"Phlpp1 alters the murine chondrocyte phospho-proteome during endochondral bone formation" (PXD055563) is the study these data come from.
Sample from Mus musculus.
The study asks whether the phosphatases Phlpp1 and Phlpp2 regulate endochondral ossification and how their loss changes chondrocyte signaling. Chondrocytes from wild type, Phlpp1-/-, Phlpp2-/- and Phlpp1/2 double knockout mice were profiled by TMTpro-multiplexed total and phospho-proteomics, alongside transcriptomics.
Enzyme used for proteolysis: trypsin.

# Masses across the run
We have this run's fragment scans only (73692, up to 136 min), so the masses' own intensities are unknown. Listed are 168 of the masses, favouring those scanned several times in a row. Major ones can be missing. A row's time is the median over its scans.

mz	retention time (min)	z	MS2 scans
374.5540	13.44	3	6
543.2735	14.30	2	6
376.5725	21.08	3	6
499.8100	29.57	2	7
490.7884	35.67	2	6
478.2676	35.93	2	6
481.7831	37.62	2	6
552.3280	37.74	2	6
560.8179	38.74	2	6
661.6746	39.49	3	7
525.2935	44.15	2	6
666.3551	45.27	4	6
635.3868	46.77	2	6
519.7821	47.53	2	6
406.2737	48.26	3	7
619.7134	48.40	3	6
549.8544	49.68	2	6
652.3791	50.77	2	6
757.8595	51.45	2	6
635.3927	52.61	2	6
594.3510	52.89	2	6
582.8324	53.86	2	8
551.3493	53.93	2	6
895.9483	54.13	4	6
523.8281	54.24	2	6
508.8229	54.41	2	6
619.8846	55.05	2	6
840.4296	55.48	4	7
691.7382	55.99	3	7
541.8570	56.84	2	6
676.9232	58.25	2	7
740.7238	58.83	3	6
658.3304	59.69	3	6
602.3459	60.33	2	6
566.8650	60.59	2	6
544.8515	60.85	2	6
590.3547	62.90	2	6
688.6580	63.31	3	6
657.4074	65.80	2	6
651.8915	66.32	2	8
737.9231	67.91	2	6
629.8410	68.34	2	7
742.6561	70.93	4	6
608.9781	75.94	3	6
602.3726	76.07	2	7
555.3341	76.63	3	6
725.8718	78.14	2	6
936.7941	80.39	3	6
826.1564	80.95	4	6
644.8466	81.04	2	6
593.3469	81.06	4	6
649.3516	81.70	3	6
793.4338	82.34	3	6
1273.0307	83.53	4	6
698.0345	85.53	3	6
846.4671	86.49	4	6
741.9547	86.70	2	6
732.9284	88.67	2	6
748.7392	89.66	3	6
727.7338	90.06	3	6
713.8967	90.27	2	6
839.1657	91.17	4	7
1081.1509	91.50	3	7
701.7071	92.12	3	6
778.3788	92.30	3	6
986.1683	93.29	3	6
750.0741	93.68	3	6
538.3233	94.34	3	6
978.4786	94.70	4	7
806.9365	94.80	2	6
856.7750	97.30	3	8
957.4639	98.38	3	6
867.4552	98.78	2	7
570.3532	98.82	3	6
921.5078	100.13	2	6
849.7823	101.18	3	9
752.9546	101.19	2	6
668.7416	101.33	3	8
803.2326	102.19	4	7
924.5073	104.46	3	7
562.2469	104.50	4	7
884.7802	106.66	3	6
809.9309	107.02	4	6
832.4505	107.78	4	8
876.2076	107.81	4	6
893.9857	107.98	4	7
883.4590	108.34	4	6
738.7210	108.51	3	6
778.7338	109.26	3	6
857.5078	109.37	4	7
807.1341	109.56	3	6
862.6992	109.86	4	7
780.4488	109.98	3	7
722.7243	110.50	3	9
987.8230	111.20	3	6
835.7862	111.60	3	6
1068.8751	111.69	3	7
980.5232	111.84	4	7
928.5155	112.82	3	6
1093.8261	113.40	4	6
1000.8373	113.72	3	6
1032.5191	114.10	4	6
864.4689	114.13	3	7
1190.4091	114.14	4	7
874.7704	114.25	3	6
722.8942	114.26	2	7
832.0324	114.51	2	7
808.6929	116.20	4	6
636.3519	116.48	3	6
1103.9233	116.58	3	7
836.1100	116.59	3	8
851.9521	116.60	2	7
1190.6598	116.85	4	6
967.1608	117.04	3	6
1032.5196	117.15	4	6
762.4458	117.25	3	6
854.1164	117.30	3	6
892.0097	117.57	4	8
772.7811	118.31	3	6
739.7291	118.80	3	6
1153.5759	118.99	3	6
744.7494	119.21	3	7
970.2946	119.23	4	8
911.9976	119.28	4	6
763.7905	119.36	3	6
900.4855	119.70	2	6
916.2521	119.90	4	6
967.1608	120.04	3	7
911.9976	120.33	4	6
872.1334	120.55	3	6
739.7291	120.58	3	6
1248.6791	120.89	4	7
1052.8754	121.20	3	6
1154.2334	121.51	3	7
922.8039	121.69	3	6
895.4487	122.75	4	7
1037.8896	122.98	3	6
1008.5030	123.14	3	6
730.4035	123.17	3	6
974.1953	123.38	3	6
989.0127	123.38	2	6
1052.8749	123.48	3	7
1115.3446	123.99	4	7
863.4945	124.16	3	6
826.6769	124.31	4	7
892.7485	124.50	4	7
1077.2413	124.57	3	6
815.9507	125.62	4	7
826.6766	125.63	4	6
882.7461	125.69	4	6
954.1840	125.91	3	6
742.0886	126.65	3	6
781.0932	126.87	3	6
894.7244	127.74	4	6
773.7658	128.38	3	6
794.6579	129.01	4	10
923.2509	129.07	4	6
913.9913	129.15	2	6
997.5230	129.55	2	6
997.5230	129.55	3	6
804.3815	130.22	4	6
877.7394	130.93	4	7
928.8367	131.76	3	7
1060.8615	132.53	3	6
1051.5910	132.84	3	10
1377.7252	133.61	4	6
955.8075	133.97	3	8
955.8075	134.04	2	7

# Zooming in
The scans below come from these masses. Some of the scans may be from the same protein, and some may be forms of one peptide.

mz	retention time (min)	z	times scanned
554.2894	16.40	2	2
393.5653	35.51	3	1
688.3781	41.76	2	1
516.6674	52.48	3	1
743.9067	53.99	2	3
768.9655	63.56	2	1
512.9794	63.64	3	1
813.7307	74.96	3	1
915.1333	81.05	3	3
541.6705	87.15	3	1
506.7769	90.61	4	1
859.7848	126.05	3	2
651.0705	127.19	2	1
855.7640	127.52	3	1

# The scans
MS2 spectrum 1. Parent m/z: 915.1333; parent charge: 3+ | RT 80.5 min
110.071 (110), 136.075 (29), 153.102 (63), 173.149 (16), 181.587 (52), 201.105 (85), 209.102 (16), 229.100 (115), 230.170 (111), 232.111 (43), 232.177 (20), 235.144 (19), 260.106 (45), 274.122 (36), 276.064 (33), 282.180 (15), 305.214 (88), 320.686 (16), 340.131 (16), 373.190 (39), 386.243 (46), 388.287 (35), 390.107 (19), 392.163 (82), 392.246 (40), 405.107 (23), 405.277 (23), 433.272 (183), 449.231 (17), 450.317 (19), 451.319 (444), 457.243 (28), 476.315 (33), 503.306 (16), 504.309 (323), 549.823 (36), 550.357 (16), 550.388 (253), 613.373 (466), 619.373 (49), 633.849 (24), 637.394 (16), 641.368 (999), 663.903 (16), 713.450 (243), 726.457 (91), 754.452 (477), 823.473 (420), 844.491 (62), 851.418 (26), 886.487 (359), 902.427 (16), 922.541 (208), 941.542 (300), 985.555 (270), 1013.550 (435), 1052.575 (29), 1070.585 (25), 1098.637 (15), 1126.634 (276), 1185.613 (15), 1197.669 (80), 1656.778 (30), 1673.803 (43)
Assigned peaks: {"y(1)": 451.319, "y(2)": 550.388, "y(3)": 713.450, "y(4)": 844.491, "y(5)": 941.542, "y(6)": 1070.585, "y(7)": 1185.613, "b(1)": 433.272, "b(2)": 504.309, "b(3)": 641.368, "b(4)": 754.452, "b(6)": 1013.550, "b(7)": 1126.634, "b(8)": 1197.669, "b(12)": 1673.803, "y(6)-H2O": 1052.575, "b(5)-NH3^2": 449.231, "b(9)-H2O^2": 633.849, "b(12)-NH3": 1656.778, "a(1)": 405.277, "a(2)": 476.315, "a(3)": 613.373, "a(4)": 726.457, "a(6)": 985.555, "a(7)": 1098.637, "internal-PM-CO": 201.105, "internal-AH": 209.102, "internal-PM": 229.100, "internal-C(+57.02)V-CO": 232.111, "internal-C(+57.02)V": 260.106, "internal-LC(+57.02)": 274.122, "internal-C(+57.02)D": 276.064, "internal-LC(+57.02)V": 373.190, "internal-NC(+57.02)D": 390.107, "internal-PMY": 392.163, "internal-C(+57.02)DE": 405.107, "imm H": 110.071, "imm Y": 136.075, "intact tag": 305.214}
Proposed sequence: (+304.21)-QAHLC(+57.02)VLASNC(+57.02)DEPMYVK(+304.21) (high)

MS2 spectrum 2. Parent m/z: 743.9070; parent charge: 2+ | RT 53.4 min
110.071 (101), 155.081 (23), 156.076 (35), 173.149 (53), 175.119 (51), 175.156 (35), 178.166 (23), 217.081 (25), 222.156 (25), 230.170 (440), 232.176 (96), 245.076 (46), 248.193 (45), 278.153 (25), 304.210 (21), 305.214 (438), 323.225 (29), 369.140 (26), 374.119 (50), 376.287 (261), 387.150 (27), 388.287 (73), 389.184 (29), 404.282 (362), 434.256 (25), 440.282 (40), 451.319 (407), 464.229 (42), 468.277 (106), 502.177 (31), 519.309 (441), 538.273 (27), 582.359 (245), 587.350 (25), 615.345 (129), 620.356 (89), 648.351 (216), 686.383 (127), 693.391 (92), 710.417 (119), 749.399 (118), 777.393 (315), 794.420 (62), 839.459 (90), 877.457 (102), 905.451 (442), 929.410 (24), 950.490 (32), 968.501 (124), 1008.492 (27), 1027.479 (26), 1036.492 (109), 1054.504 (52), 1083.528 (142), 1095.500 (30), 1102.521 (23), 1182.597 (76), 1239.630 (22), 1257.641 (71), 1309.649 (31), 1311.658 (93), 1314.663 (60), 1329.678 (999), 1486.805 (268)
Assigned peaks: {"y(1)": 451.319, "y(2)": 582.359, "y(3)": 710.417, "y(4)": 839.459, "y(5)": 968.501, "y(6)": 1083.528, "b(1)": 404.282, "b(2)": 519.309, "b(3)": 648.351, "b(4)": 777.393, "b(5)": 905.451, "b(6)": 1036.492, "y(3)-NH3": 693.391, "y(5)-H2O": 950.490, "a(1)": 376.287, "a(3)": 620.356, "a(4)": 749.399, "a(5)": 877.457, "a(6)": 1008.492, "p": 1486.805, "internal-DE-CO": 217.081, "internal-DE": 245.076, "internal-EEQ-H2O": 369.140, "internal-DEE": 374.119, "internal-EEQ": 387.150, "internal-DEEQ": 502.177, "intact tag": 305.214}
Proposed sequence: (+304.21)-VDEEQMK(+304.21) (high)

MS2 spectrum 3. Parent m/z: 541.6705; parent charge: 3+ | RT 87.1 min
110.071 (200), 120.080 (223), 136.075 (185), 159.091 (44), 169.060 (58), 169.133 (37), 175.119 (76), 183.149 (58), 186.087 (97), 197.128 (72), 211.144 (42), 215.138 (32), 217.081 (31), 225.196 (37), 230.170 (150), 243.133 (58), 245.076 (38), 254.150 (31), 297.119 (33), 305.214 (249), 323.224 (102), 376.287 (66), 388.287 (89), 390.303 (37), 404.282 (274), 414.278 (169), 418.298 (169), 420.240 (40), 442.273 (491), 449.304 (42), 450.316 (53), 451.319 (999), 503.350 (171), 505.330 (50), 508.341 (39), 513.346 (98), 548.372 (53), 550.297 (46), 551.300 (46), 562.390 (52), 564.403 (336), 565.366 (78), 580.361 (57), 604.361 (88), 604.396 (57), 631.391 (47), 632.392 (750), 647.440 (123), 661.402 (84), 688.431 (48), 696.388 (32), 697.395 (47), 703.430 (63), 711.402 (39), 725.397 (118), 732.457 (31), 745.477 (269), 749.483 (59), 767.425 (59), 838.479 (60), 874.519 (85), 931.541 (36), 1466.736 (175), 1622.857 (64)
Assigned peaks: {"y(1)": 451.319, "y(2)": 564.403, "y(4)": 749.483, "b(1)": 404.282, "b(2)": 503.350, "b(3)": 632.392, "b(4)": 745.477, "b(5)": 874.519, "b(6)": 931.541, "y(4)-NH3": 732.457, "a(1)": 376.287, "a(3)": 604.396, "internal-GQ": 186.087, "internal-EL-CO": 215.138, "internal-EL": 243.133, "intact tag": 305.214}
Proposed sequence: (+304.21)-VVELEGQLK(+304.21) (high)

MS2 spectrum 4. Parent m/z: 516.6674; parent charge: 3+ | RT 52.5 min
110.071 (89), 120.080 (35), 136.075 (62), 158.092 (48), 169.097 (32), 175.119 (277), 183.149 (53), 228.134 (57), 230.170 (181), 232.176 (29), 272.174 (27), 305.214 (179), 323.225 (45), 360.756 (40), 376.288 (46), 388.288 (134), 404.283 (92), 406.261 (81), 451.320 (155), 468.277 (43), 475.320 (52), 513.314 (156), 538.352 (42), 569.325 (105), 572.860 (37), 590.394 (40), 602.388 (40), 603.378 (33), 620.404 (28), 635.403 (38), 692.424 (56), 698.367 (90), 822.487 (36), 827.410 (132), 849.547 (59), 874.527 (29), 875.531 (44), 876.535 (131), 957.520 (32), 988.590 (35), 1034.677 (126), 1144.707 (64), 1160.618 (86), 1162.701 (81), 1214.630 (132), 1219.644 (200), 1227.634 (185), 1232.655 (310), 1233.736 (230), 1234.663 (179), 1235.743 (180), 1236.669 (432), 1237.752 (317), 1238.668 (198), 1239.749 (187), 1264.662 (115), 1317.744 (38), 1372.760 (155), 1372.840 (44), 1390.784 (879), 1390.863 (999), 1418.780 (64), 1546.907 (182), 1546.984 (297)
Assigned peaks: {"y(1)": 175.119, "y(5)": 513.314, "y(8)": 1144.707, "y(8)^2": 572.860, "b(1)": 404.283, "b(2)": 475.320, "b(3)": 603.378, "b(6)^2": 602.388, "y(1)-NH3": 158.092, "a(1)": 376.288, "intact tag": 305.214}
Proposed sequence: (+304.21)-VAQK(+304.21)PALGR (fairly high)

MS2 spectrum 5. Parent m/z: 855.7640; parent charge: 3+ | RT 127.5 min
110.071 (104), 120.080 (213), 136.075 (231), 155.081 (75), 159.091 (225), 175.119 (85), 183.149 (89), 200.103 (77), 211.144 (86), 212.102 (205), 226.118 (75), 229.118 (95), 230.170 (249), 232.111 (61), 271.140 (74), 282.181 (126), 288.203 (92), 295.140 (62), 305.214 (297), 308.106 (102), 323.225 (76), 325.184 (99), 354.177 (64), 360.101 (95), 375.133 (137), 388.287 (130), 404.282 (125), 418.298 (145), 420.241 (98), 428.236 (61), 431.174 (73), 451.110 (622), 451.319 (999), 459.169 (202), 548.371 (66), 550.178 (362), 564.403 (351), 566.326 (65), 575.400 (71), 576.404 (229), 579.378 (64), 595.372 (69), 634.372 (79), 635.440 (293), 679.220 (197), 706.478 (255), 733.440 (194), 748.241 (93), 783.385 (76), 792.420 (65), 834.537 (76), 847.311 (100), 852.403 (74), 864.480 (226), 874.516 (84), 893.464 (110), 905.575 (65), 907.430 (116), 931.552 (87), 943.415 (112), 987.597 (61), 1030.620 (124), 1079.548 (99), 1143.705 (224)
Assigned peaks: {"y(1)": 175.119, "y(2)": 288.203, "y(7)": 907.430, "b(1)": 420.241, "b(4)": 783.385, "b(5)": 943.415, "imm F": 120.080, "imm Y": 136.075, "intact tag": 305.214}
Proposed sequence: (+304.21)-DAYEC(+57.02)LVYVQLPFMEDLR (medium); or (+304.21)-IVDTC(+57.02)EQM(+15.99)QSEEETIK(+304.21) isolated at M+1 (very low)
More than one sequence is compatible with the scan.

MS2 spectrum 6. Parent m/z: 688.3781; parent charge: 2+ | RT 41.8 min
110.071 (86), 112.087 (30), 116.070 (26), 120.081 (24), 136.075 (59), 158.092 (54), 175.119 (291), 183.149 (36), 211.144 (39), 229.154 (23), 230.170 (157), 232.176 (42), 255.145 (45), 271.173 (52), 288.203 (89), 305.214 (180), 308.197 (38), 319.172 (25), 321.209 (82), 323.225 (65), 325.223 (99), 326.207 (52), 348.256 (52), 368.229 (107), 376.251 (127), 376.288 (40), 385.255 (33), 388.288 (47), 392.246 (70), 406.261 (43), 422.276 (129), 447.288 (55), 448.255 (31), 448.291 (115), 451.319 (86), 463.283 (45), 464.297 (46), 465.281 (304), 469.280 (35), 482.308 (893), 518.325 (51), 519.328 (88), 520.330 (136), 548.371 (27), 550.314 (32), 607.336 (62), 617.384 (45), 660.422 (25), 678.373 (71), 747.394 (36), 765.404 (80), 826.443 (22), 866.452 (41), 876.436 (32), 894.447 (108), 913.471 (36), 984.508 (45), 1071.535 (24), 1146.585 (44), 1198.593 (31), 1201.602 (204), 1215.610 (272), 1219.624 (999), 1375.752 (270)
Assigned peaks: {"y(1)": 175.119, "y(2)": 288.203, "y(3)": 385.255, "y(4)": 482.308, "y(8)": 826.443, "y(9)": 913.471, "y(10)": 984.508, "b(1)": 392.246, "b(2)": 463.283, "b(3)": 550.314, "b(4)": 607.336, "b(5)": 678.373, "b(6)": 765.404, "b(7)": 894.447, "y(1)-NH3": 158.092, "y(2)-NH3": 271.173, "y(3)-NH3": 368.229, "y(4)-H2O": 464.297, "y(4)-NH3": 465.281, "b(6)-H2O": 747.394, "b(7)-H2O": 876.436, "a(7)": 866.452, "p": 1375.752, "internal-PPL": 308.197, "imm R-NH3": 112.087, "intact tag": 305.214}
Proposed sequence: (+304.21)-SASGASEPPLR (high)

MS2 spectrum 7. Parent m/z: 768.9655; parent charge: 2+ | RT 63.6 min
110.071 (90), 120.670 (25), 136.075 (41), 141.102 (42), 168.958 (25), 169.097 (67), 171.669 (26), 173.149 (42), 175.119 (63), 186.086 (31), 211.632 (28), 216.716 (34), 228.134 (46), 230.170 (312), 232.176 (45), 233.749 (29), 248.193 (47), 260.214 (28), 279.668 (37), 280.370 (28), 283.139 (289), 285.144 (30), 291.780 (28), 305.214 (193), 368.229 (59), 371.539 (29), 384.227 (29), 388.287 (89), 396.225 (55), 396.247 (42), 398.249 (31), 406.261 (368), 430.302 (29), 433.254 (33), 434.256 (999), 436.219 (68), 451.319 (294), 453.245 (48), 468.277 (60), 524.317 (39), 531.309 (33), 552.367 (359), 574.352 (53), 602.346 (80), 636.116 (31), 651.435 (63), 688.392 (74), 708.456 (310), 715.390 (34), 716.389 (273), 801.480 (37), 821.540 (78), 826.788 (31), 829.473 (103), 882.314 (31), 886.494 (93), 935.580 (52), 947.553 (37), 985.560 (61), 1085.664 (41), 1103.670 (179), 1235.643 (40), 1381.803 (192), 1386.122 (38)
Assigned peaks: {"y(1)": 451.319, "y(2)": 552.367, "y(3)": 651.435, "y(4)": 708.456, "y(5)": 821.540, "y(6)": 935.580, "y(8)": 1103.670, "b(1)": 434.256, "b(2)": 531.309, "b(3)": 602.346, "b(4)": 716.389, "b(5)": 829.473, "b(6)": 886.494, "b(7)": 985.560, "y(8)-H2O": 1085.664, "a(1)": 406.261, "a(3)": 574.352, "a(4)": 688.392, "a(5)": 801.480, "internal-PA-CO": 141.102, "internal-PA": 169.097, "internal-AN": 186.086, "internal-NI": 228.134, "internal-PAN": 283.139, "internal-PANI": 396.225, "internal-PANIG": 453.245, "intact tag": 305.214}
Proposed sequence: (+304.21)-EPANIGVTK(+304.21) (high)

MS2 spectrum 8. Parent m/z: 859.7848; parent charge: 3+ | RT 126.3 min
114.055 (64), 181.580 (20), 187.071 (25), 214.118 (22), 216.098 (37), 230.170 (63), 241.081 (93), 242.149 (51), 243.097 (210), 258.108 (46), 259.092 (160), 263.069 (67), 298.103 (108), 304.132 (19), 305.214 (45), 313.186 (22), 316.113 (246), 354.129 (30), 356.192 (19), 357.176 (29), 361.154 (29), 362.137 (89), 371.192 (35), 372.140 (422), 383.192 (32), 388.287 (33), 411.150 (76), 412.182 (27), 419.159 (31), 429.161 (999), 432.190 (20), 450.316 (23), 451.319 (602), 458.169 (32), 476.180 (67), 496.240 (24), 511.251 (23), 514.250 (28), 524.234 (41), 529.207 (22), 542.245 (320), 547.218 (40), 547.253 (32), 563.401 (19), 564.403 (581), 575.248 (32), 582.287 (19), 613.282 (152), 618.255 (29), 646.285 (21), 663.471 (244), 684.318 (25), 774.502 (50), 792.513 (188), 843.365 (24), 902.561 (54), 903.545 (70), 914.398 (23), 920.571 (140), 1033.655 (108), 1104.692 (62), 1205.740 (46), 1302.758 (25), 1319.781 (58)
Assigned peaks: {"y(1)": 451.319, "y(2)": 564.403, "y(3)": 663.471, "y(4)": 792.513, "y(5)": 920.571, "y(6)": 1033.655, "y(7)": 1104.692, "y(8)": 1205.740, "y(9)": 1319.781, "b(1)": 114.055, "b(2)": 243.097, "b(3)": 372.140, "b(4)": 429.161, "b(5)": 542.245, "b(6)": 613.282, "b(7)": 684.318, "y(4)-H2O": 774.502, "y(5)-H2O": 902.561, "y(5)-NH3": 903.545, "y(9)-NH3": 1302.758, "b(3)-H2O": 354.129, "b(4)-H2O": 411.150, "b(5)-H2O": 524.234, "a(5)": 514.250, "internal-EG": 187.071, "internal-VN": 214.118, "internal-NT": 216.098, "internal-EE-H2O": 241.081, "internal-LQ": 242.149, "internal-QE": 258.108, "internal-EE": 259.092, "internal-M(+15.99)D": 263.069, "internal-EEG-H2O": 298.103, "internal-GVM(+15.99)": 304.132, "internal-ALQ": 313.186, "internal-EEG": 316.113, "internal-QEV": 357.176, "internal-GGVM(+15.99)": 361.154, "internal-VM(+15.99)D": 362.137, "internal-LQE": 371.192, "internal-GVM(+15.99)D": 419.159, "internal-M(+15.99)DVN": 476.180, "intact tag": 305.214}
Proposed sequence: (+42.01)-AEEGIAAGGVM(+15.99)DVNTALQEVLK(+304.21) (high)

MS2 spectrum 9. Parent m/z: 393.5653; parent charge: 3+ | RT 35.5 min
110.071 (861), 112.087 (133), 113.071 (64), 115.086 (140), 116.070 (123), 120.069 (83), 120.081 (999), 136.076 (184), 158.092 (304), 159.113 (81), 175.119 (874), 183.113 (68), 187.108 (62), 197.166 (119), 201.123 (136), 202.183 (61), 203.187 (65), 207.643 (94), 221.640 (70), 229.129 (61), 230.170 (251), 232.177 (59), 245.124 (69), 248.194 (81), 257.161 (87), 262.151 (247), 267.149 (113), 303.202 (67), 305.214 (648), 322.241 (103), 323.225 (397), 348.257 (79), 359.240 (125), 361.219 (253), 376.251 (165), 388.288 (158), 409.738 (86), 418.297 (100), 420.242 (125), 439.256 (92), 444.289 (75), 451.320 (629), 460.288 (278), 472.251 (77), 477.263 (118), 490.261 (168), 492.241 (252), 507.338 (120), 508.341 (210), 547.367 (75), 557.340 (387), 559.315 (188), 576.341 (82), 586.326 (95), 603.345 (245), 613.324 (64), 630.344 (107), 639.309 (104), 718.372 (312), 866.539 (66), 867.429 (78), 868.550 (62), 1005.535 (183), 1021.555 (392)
Assigned peaks: {"y(1)": 175.119, "y(3)": 361.219, "y(4)": 490.261, "y(5)": 603.345, "y(6)": 718.372, "b(2)": 576.341, "b(4)^2": 409.738, "y(1)-NH3": 158.092, "y(2)-NH3": 257.161, "y(4)-H2O": 472.251, "b(2)-NH3": 559.315, "imm R-NH3": 112.087, "intact tag": 305.214}
Proposed sequence: (+304.21)-RDLESVR (fairly high)

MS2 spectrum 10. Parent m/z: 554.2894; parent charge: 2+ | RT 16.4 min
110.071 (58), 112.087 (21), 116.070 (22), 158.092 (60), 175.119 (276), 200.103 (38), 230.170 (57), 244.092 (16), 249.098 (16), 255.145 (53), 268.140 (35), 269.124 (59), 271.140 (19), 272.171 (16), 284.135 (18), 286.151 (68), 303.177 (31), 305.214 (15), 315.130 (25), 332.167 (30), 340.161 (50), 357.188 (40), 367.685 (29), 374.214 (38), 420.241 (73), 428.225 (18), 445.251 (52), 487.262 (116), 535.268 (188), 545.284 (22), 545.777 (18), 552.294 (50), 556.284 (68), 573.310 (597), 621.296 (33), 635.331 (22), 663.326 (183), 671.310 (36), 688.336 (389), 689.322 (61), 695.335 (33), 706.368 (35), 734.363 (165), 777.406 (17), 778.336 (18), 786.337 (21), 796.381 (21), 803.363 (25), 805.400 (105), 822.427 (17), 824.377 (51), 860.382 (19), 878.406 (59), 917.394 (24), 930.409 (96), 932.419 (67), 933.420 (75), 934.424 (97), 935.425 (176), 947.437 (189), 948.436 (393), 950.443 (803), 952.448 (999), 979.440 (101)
Assigned peaks: {"y(1)": 175.119, "y(2)": 303.177, "y(3)": 374.214, "y(4)": 445.251, "y(5)": 573.310, "y(6)": 688.336, "b(1)": 420.241, "b(2)": 535.268, "b(3)": 663.326, "b(4)": 734.363, "b(5)": 805.400, "y(1)-NH3": 158.092, "y(2)-NH3": 286.151, "y(3)-NH3": 357.188, "y(4)-NH3": 428.225, "y(5)-NH3": 556.284, "y(6)-NH3": 671.310, "a(3)": 635.331, "a(4)": 706.368, "a(5)": 777.406, "p-H2O^2": 545.284, "p-NH3^2": 545.777, "internal-QAA": 271.140, "internal-DQA": 315.130, "imm R-NH3": 112.087, "intact tag": 305.214}
Proposed sequence: (+304.21)-DDQAAQR (high)

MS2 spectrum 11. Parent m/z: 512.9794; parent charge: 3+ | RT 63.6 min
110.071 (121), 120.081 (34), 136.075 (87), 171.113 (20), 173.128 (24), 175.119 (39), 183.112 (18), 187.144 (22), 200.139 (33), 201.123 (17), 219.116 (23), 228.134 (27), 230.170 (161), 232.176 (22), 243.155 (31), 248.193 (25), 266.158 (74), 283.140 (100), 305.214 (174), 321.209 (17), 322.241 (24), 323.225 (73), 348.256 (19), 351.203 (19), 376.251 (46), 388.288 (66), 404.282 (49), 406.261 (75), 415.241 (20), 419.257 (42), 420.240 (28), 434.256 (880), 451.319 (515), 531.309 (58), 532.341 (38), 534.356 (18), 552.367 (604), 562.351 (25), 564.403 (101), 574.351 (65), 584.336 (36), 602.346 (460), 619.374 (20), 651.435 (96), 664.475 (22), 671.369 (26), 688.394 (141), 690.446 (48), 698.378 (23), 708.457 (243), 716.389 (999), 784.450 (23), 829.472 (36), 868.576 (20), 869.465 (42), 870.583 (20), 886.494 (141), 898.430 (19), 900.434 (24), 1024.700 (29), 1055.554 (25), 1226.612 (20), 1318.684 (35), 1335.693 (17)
Same neutral mass as scan 7, in a different charge state and at about the same time. Recurring here: that scan's b(3), b(4), b(5), b(6), y(1), y(2), y(3) and y(4).
Assigned peaks: {"y(1)": 451.319, "y(2)": 552.367, "y(3)": 651.435, "y(4)": 708.457, "b(1)": 434.256, "b(2)": 531.309, "b(3)": 602.346, "b(4)": 716.389, "b(5)": 829.472, "b(6)": 886.494, "y(2)-H2O": 534.356, "y(4)-H2O": 690.446, "b(3)-H2O": 584.336, "b(4)-H2O": 698.378, "b(6)-NH3": 869.465, "a(1)": 406.261, "a(3)": 574.351, "a(4)": 688.394, "internal-IG": 171.113, "internal-VT-CO": 173.128, "internal-VT-H2O": 183.112, "internal-NI-CO": 200.139, "internal-VT": 201.123, "internal-NI": 228.134, "internal-PAN": 283.140, "intact tag": 305.214}
Proposed sequence: (+304.21)-EPANIGVTK(+304.21) (high)

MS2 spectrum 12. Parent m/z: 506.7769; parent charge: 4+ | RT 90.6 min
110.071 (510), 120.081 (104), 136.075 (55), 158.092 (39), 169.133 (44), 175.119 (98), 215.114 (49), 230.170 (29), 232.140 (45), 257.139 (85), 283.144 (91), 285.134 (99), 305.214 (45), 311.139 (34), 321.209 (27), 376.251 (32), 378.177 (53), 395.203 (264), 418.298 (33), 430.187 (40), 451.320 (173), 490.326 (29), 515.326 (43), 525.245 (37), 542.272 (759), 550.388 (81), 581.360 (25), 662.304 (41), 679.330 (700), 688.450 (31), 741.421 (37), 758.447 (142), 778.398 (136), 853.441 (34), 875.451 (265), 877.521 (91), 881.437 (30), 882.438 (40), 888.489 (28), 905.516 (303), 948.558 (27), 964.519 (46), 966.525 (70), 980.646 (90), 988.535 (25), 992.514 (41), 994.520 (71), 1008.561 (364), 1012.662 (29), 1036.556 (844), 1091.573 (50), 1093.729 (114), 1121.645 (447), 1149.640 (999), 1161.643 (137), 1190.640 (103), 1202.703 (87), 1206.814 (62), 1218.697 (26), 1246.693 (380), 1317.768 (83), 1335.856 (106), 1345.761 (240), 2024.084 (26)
Assigned peaks: {"y(1)": 175.119, "y(2)": 232.140, "y(3)": 395.203, "y(4)": 542.272, "y(5)": 679.330, "y(6)": 778.398, "y(7)": 875.451, "y(8)": 988.535, "b(1)": 376.251, "b(4)": 758.447, "b(5)": 905.516, "b(6)": 1036.556, "b(7)": 1149.640, "b(8)": 1246.693, "b(9)": 1345.761, "y(1)-NH3": 158.092, "y(2)-NH3": 215.114, "y(3)-NH3": 378.177, "y(4)-NH3": 525.245, "y(5)-NH3": 662.304, "b(2)-NH3": 515.326, "b(4)-NH3": 741.421, "b(5)-NH3": 888.489, "a(5)": 877.521, "a(6)": 1008.561, "a(7)": 1121.645, "a(8)": 1218.697, "a(9)": 1317.768, "p": 2024.084, "internal-HF-CO": 257.139, "internal-FY-CO": 283.144, "internal-HF": 285.134, "internal-FY": 311.139, "imm H": 110.071, "imm F": 120.081, "imm Y": 136.075, "intact tag": 305.214}
Proposed sequence: (+304.21)-ARPEFMLPVHFYGR (high)

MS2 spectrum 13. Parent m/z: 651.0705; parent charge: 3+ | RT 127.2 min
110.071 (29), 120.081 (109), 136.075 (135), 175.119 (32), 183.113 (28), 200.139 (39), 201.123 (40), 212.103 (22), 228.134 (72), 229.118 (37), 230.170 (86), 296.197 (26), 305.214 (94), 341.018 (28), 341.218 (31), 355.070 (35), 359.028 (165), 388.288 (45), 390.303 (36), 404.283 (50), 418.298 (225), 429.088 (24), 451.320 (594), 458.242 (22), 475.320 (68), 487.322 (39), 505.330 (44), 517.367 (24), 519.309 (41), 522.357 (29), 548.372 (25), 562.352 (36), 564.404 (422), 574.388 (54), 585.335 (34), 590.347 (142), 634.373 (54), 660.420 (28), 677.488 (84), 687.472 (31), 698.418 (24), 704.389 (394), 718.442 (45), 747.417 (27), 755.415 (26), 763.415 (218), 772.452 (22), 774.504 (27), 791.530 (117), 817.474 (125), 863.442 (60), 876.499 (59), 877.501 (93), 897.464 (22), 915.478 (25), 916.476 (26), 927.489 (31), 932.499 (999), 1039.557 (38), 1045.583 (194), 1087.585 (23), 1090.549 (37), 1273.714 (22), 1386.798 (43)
Assigned peaks: {"y(1)": 451.320, "y(2)": 564.404, "y(3)": 677.488, "y(4)": 791.530, "b(1)": 418.298, "b(2)": 475.320, "b(3)": 590.347, "b(4)": 704.389, "b(5)": 817.474, "b(6)": 932.499, "b(7)": 1045.583, "y(4)-NH3": 774.504, "b(6)-NH3": 915.478, "a(1)": 390.303, "a(3)": 562.352, "internal-NL-CO": 200.139, "internal-LD-CO": 201.123, "internal-NL": 228.134, "internal-LD": 229.118, "internal-ILN": 341.218, "intact tag": 305.214, "b(6)-NH3 M+1": 916.476}
Proposed sequence: (+304.21)-IGDNLDILNLLK(+304.21) isolated at M+2 (high)

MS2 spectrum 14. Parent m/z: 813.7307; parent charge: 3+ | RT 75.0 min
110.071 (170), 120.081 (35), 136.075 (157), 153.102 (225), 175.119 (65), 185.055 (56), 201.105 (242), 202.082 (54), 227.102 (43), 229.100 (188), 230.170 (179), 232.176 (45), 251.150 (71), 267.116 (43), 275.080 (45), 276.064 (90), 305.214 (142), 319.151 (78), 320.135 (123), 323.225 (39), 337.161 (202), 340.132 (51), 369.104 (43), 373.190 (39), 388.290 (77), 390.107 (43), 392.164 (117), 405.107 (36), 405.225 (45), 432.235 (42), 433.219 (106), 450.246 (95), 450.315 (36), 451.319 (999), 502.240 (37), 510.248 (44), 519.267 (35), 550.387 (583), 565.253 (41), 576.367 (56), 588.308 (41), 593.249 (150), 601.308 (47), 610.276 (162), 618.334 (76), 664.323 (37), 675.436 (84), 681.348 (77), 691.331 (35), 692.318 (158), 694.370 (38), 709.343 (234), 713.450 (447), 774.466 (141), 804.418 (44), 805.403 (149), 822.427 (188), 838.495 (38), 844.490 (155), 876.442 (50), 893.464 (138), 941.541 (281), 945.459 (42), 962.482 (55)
Relative to scan 1, this peptide measures about 304.21 Da lighter. The peaks in common include that scan's y(1), y(2), y(3), y(4) and y(5). Moved by the same mass: scan 1's b(3) to 337.161, b(4) to 450.246, b(6) to 709.343, b(7) to 822.427, b(8) to 893.464.
Assigned peaks: {"y(1)": 451.319, "y(2)": 550.387, "y(3)": 713.450, "y(4)": 844.490, "y(5)": 941.541, "b(3)": 337.161, "b(4)": 450.246, "b(5)": 610.276, "b(6)": 709.343, "b(7)": 822.427, "b(8)": 893.464, "y(8)-H2O^2": 664.323, "b(3)-H2O": 319.151, "b(3)-NH3": 320.135, "b(4)-H2O": 432.235, "b(4)-NH3": 433.219, "b(5)-NH3": 593.249, "b(6)-H2O": 691.331, "b(6)-NH3": 692.318, "b(7)-H2O": 804.418, "b(7)-NH3": 805.403, "b(8)-NH3": 876.442, "b(9)-H2O": 962.482, "a(6)": 681.348, "internal-PM-CO": 201.105, "internal-SN": 202.082, "internal-EP": 227.102, "internal-PM": 229.100, "internal-HL": 251.150, "internal-NC(+57.02)": 275.080, "internal-C(+57.02)D": 276.064, "internal-LC(+57.02)V": 373.190, "internal-NC(+57.02)D": 390.107, "internal-PMY": 392.164, "internal-C(+57.02)DE": 405.107, "internal-HLC(+57.02)V": 510.248, "imm H": 110.071, "imm Y": 136.075, "intact tag": 305.214}
Proposed sequence: QAHLC(+57.02)VLASNC(+57.02)DEPMYVK(+304.21) (high)

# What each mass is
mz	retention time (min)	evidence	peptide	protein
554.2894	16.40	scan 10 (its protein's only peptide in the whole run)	(+304.21)-DDQAAQR	Dhrs13 (rests on one peptide)
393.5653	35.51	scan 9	(+304.21)-RDLESVR	Uaca
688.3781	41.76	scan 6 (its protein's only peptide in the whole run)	(+304.21)-SASGASEPPLR	UPF0488 protein C8orf33 homolog (Q3U6N9) (rests on one peptide)
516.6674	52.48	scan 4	(+304.21)-VAQK(+304.21)PALGR	Synpo
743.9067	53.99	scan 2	(+304.21)-VDEEQMK(+304.21)	Xrcc5
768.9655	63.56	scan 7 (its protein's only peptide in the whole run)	(+304.21)-EPANIGVTK(+304.21)	Tppp3 (rests on one peptide)
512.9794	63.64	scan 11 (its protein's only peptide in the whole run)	(+304.21)-EPANIGVTK(+304.21)	Tppp3 (rests on one peptide)
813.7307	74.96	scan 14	QAHLC(+57.02)VLASNC(+57.02)DEPMYVK(+304.21)	Rps12
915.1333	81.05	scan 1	(+304.21)-QAHLC(+57.02)VLASNC(+57.02)DEPMYVK(+304.21)	Rps12
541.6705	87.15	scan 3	(+304.21)-VVELEGQLK(+304.21)	Uaca
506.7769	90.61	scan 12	(+304.21)-ARPEFMLPVHFYGR	Pygl
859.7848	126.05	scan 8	(+42.01)-AEEGIAAGGVM(+15.99)DVNTALQEVLK(+304.21)	Rps12
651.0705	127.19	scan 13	(+304.21)-IGDNLDILNLLK(+304.21) isolated at M+2	Uaca
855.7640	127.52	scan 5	(+304.21)-DAYEC(+57.02)LVYVQLPFMEDLR (uncertain)	Xrcc5, if the peptide is right

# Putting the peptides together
- Scans 1, 8 and 14: 2 peptides of Small ribosomal subunit protein eS12 (Rps12, P63323). These scans cover residues 2-23 and 46-63 of its 132 residues.
- Scans 3, 9 and 13: 3 peptides of Uveal autoantigen with coiled-coil domains and ankyrin repeats (Uaca, Q8CGB3). These scans cover residues 244-255, 614-622 and 674-680 of its 1411 residues.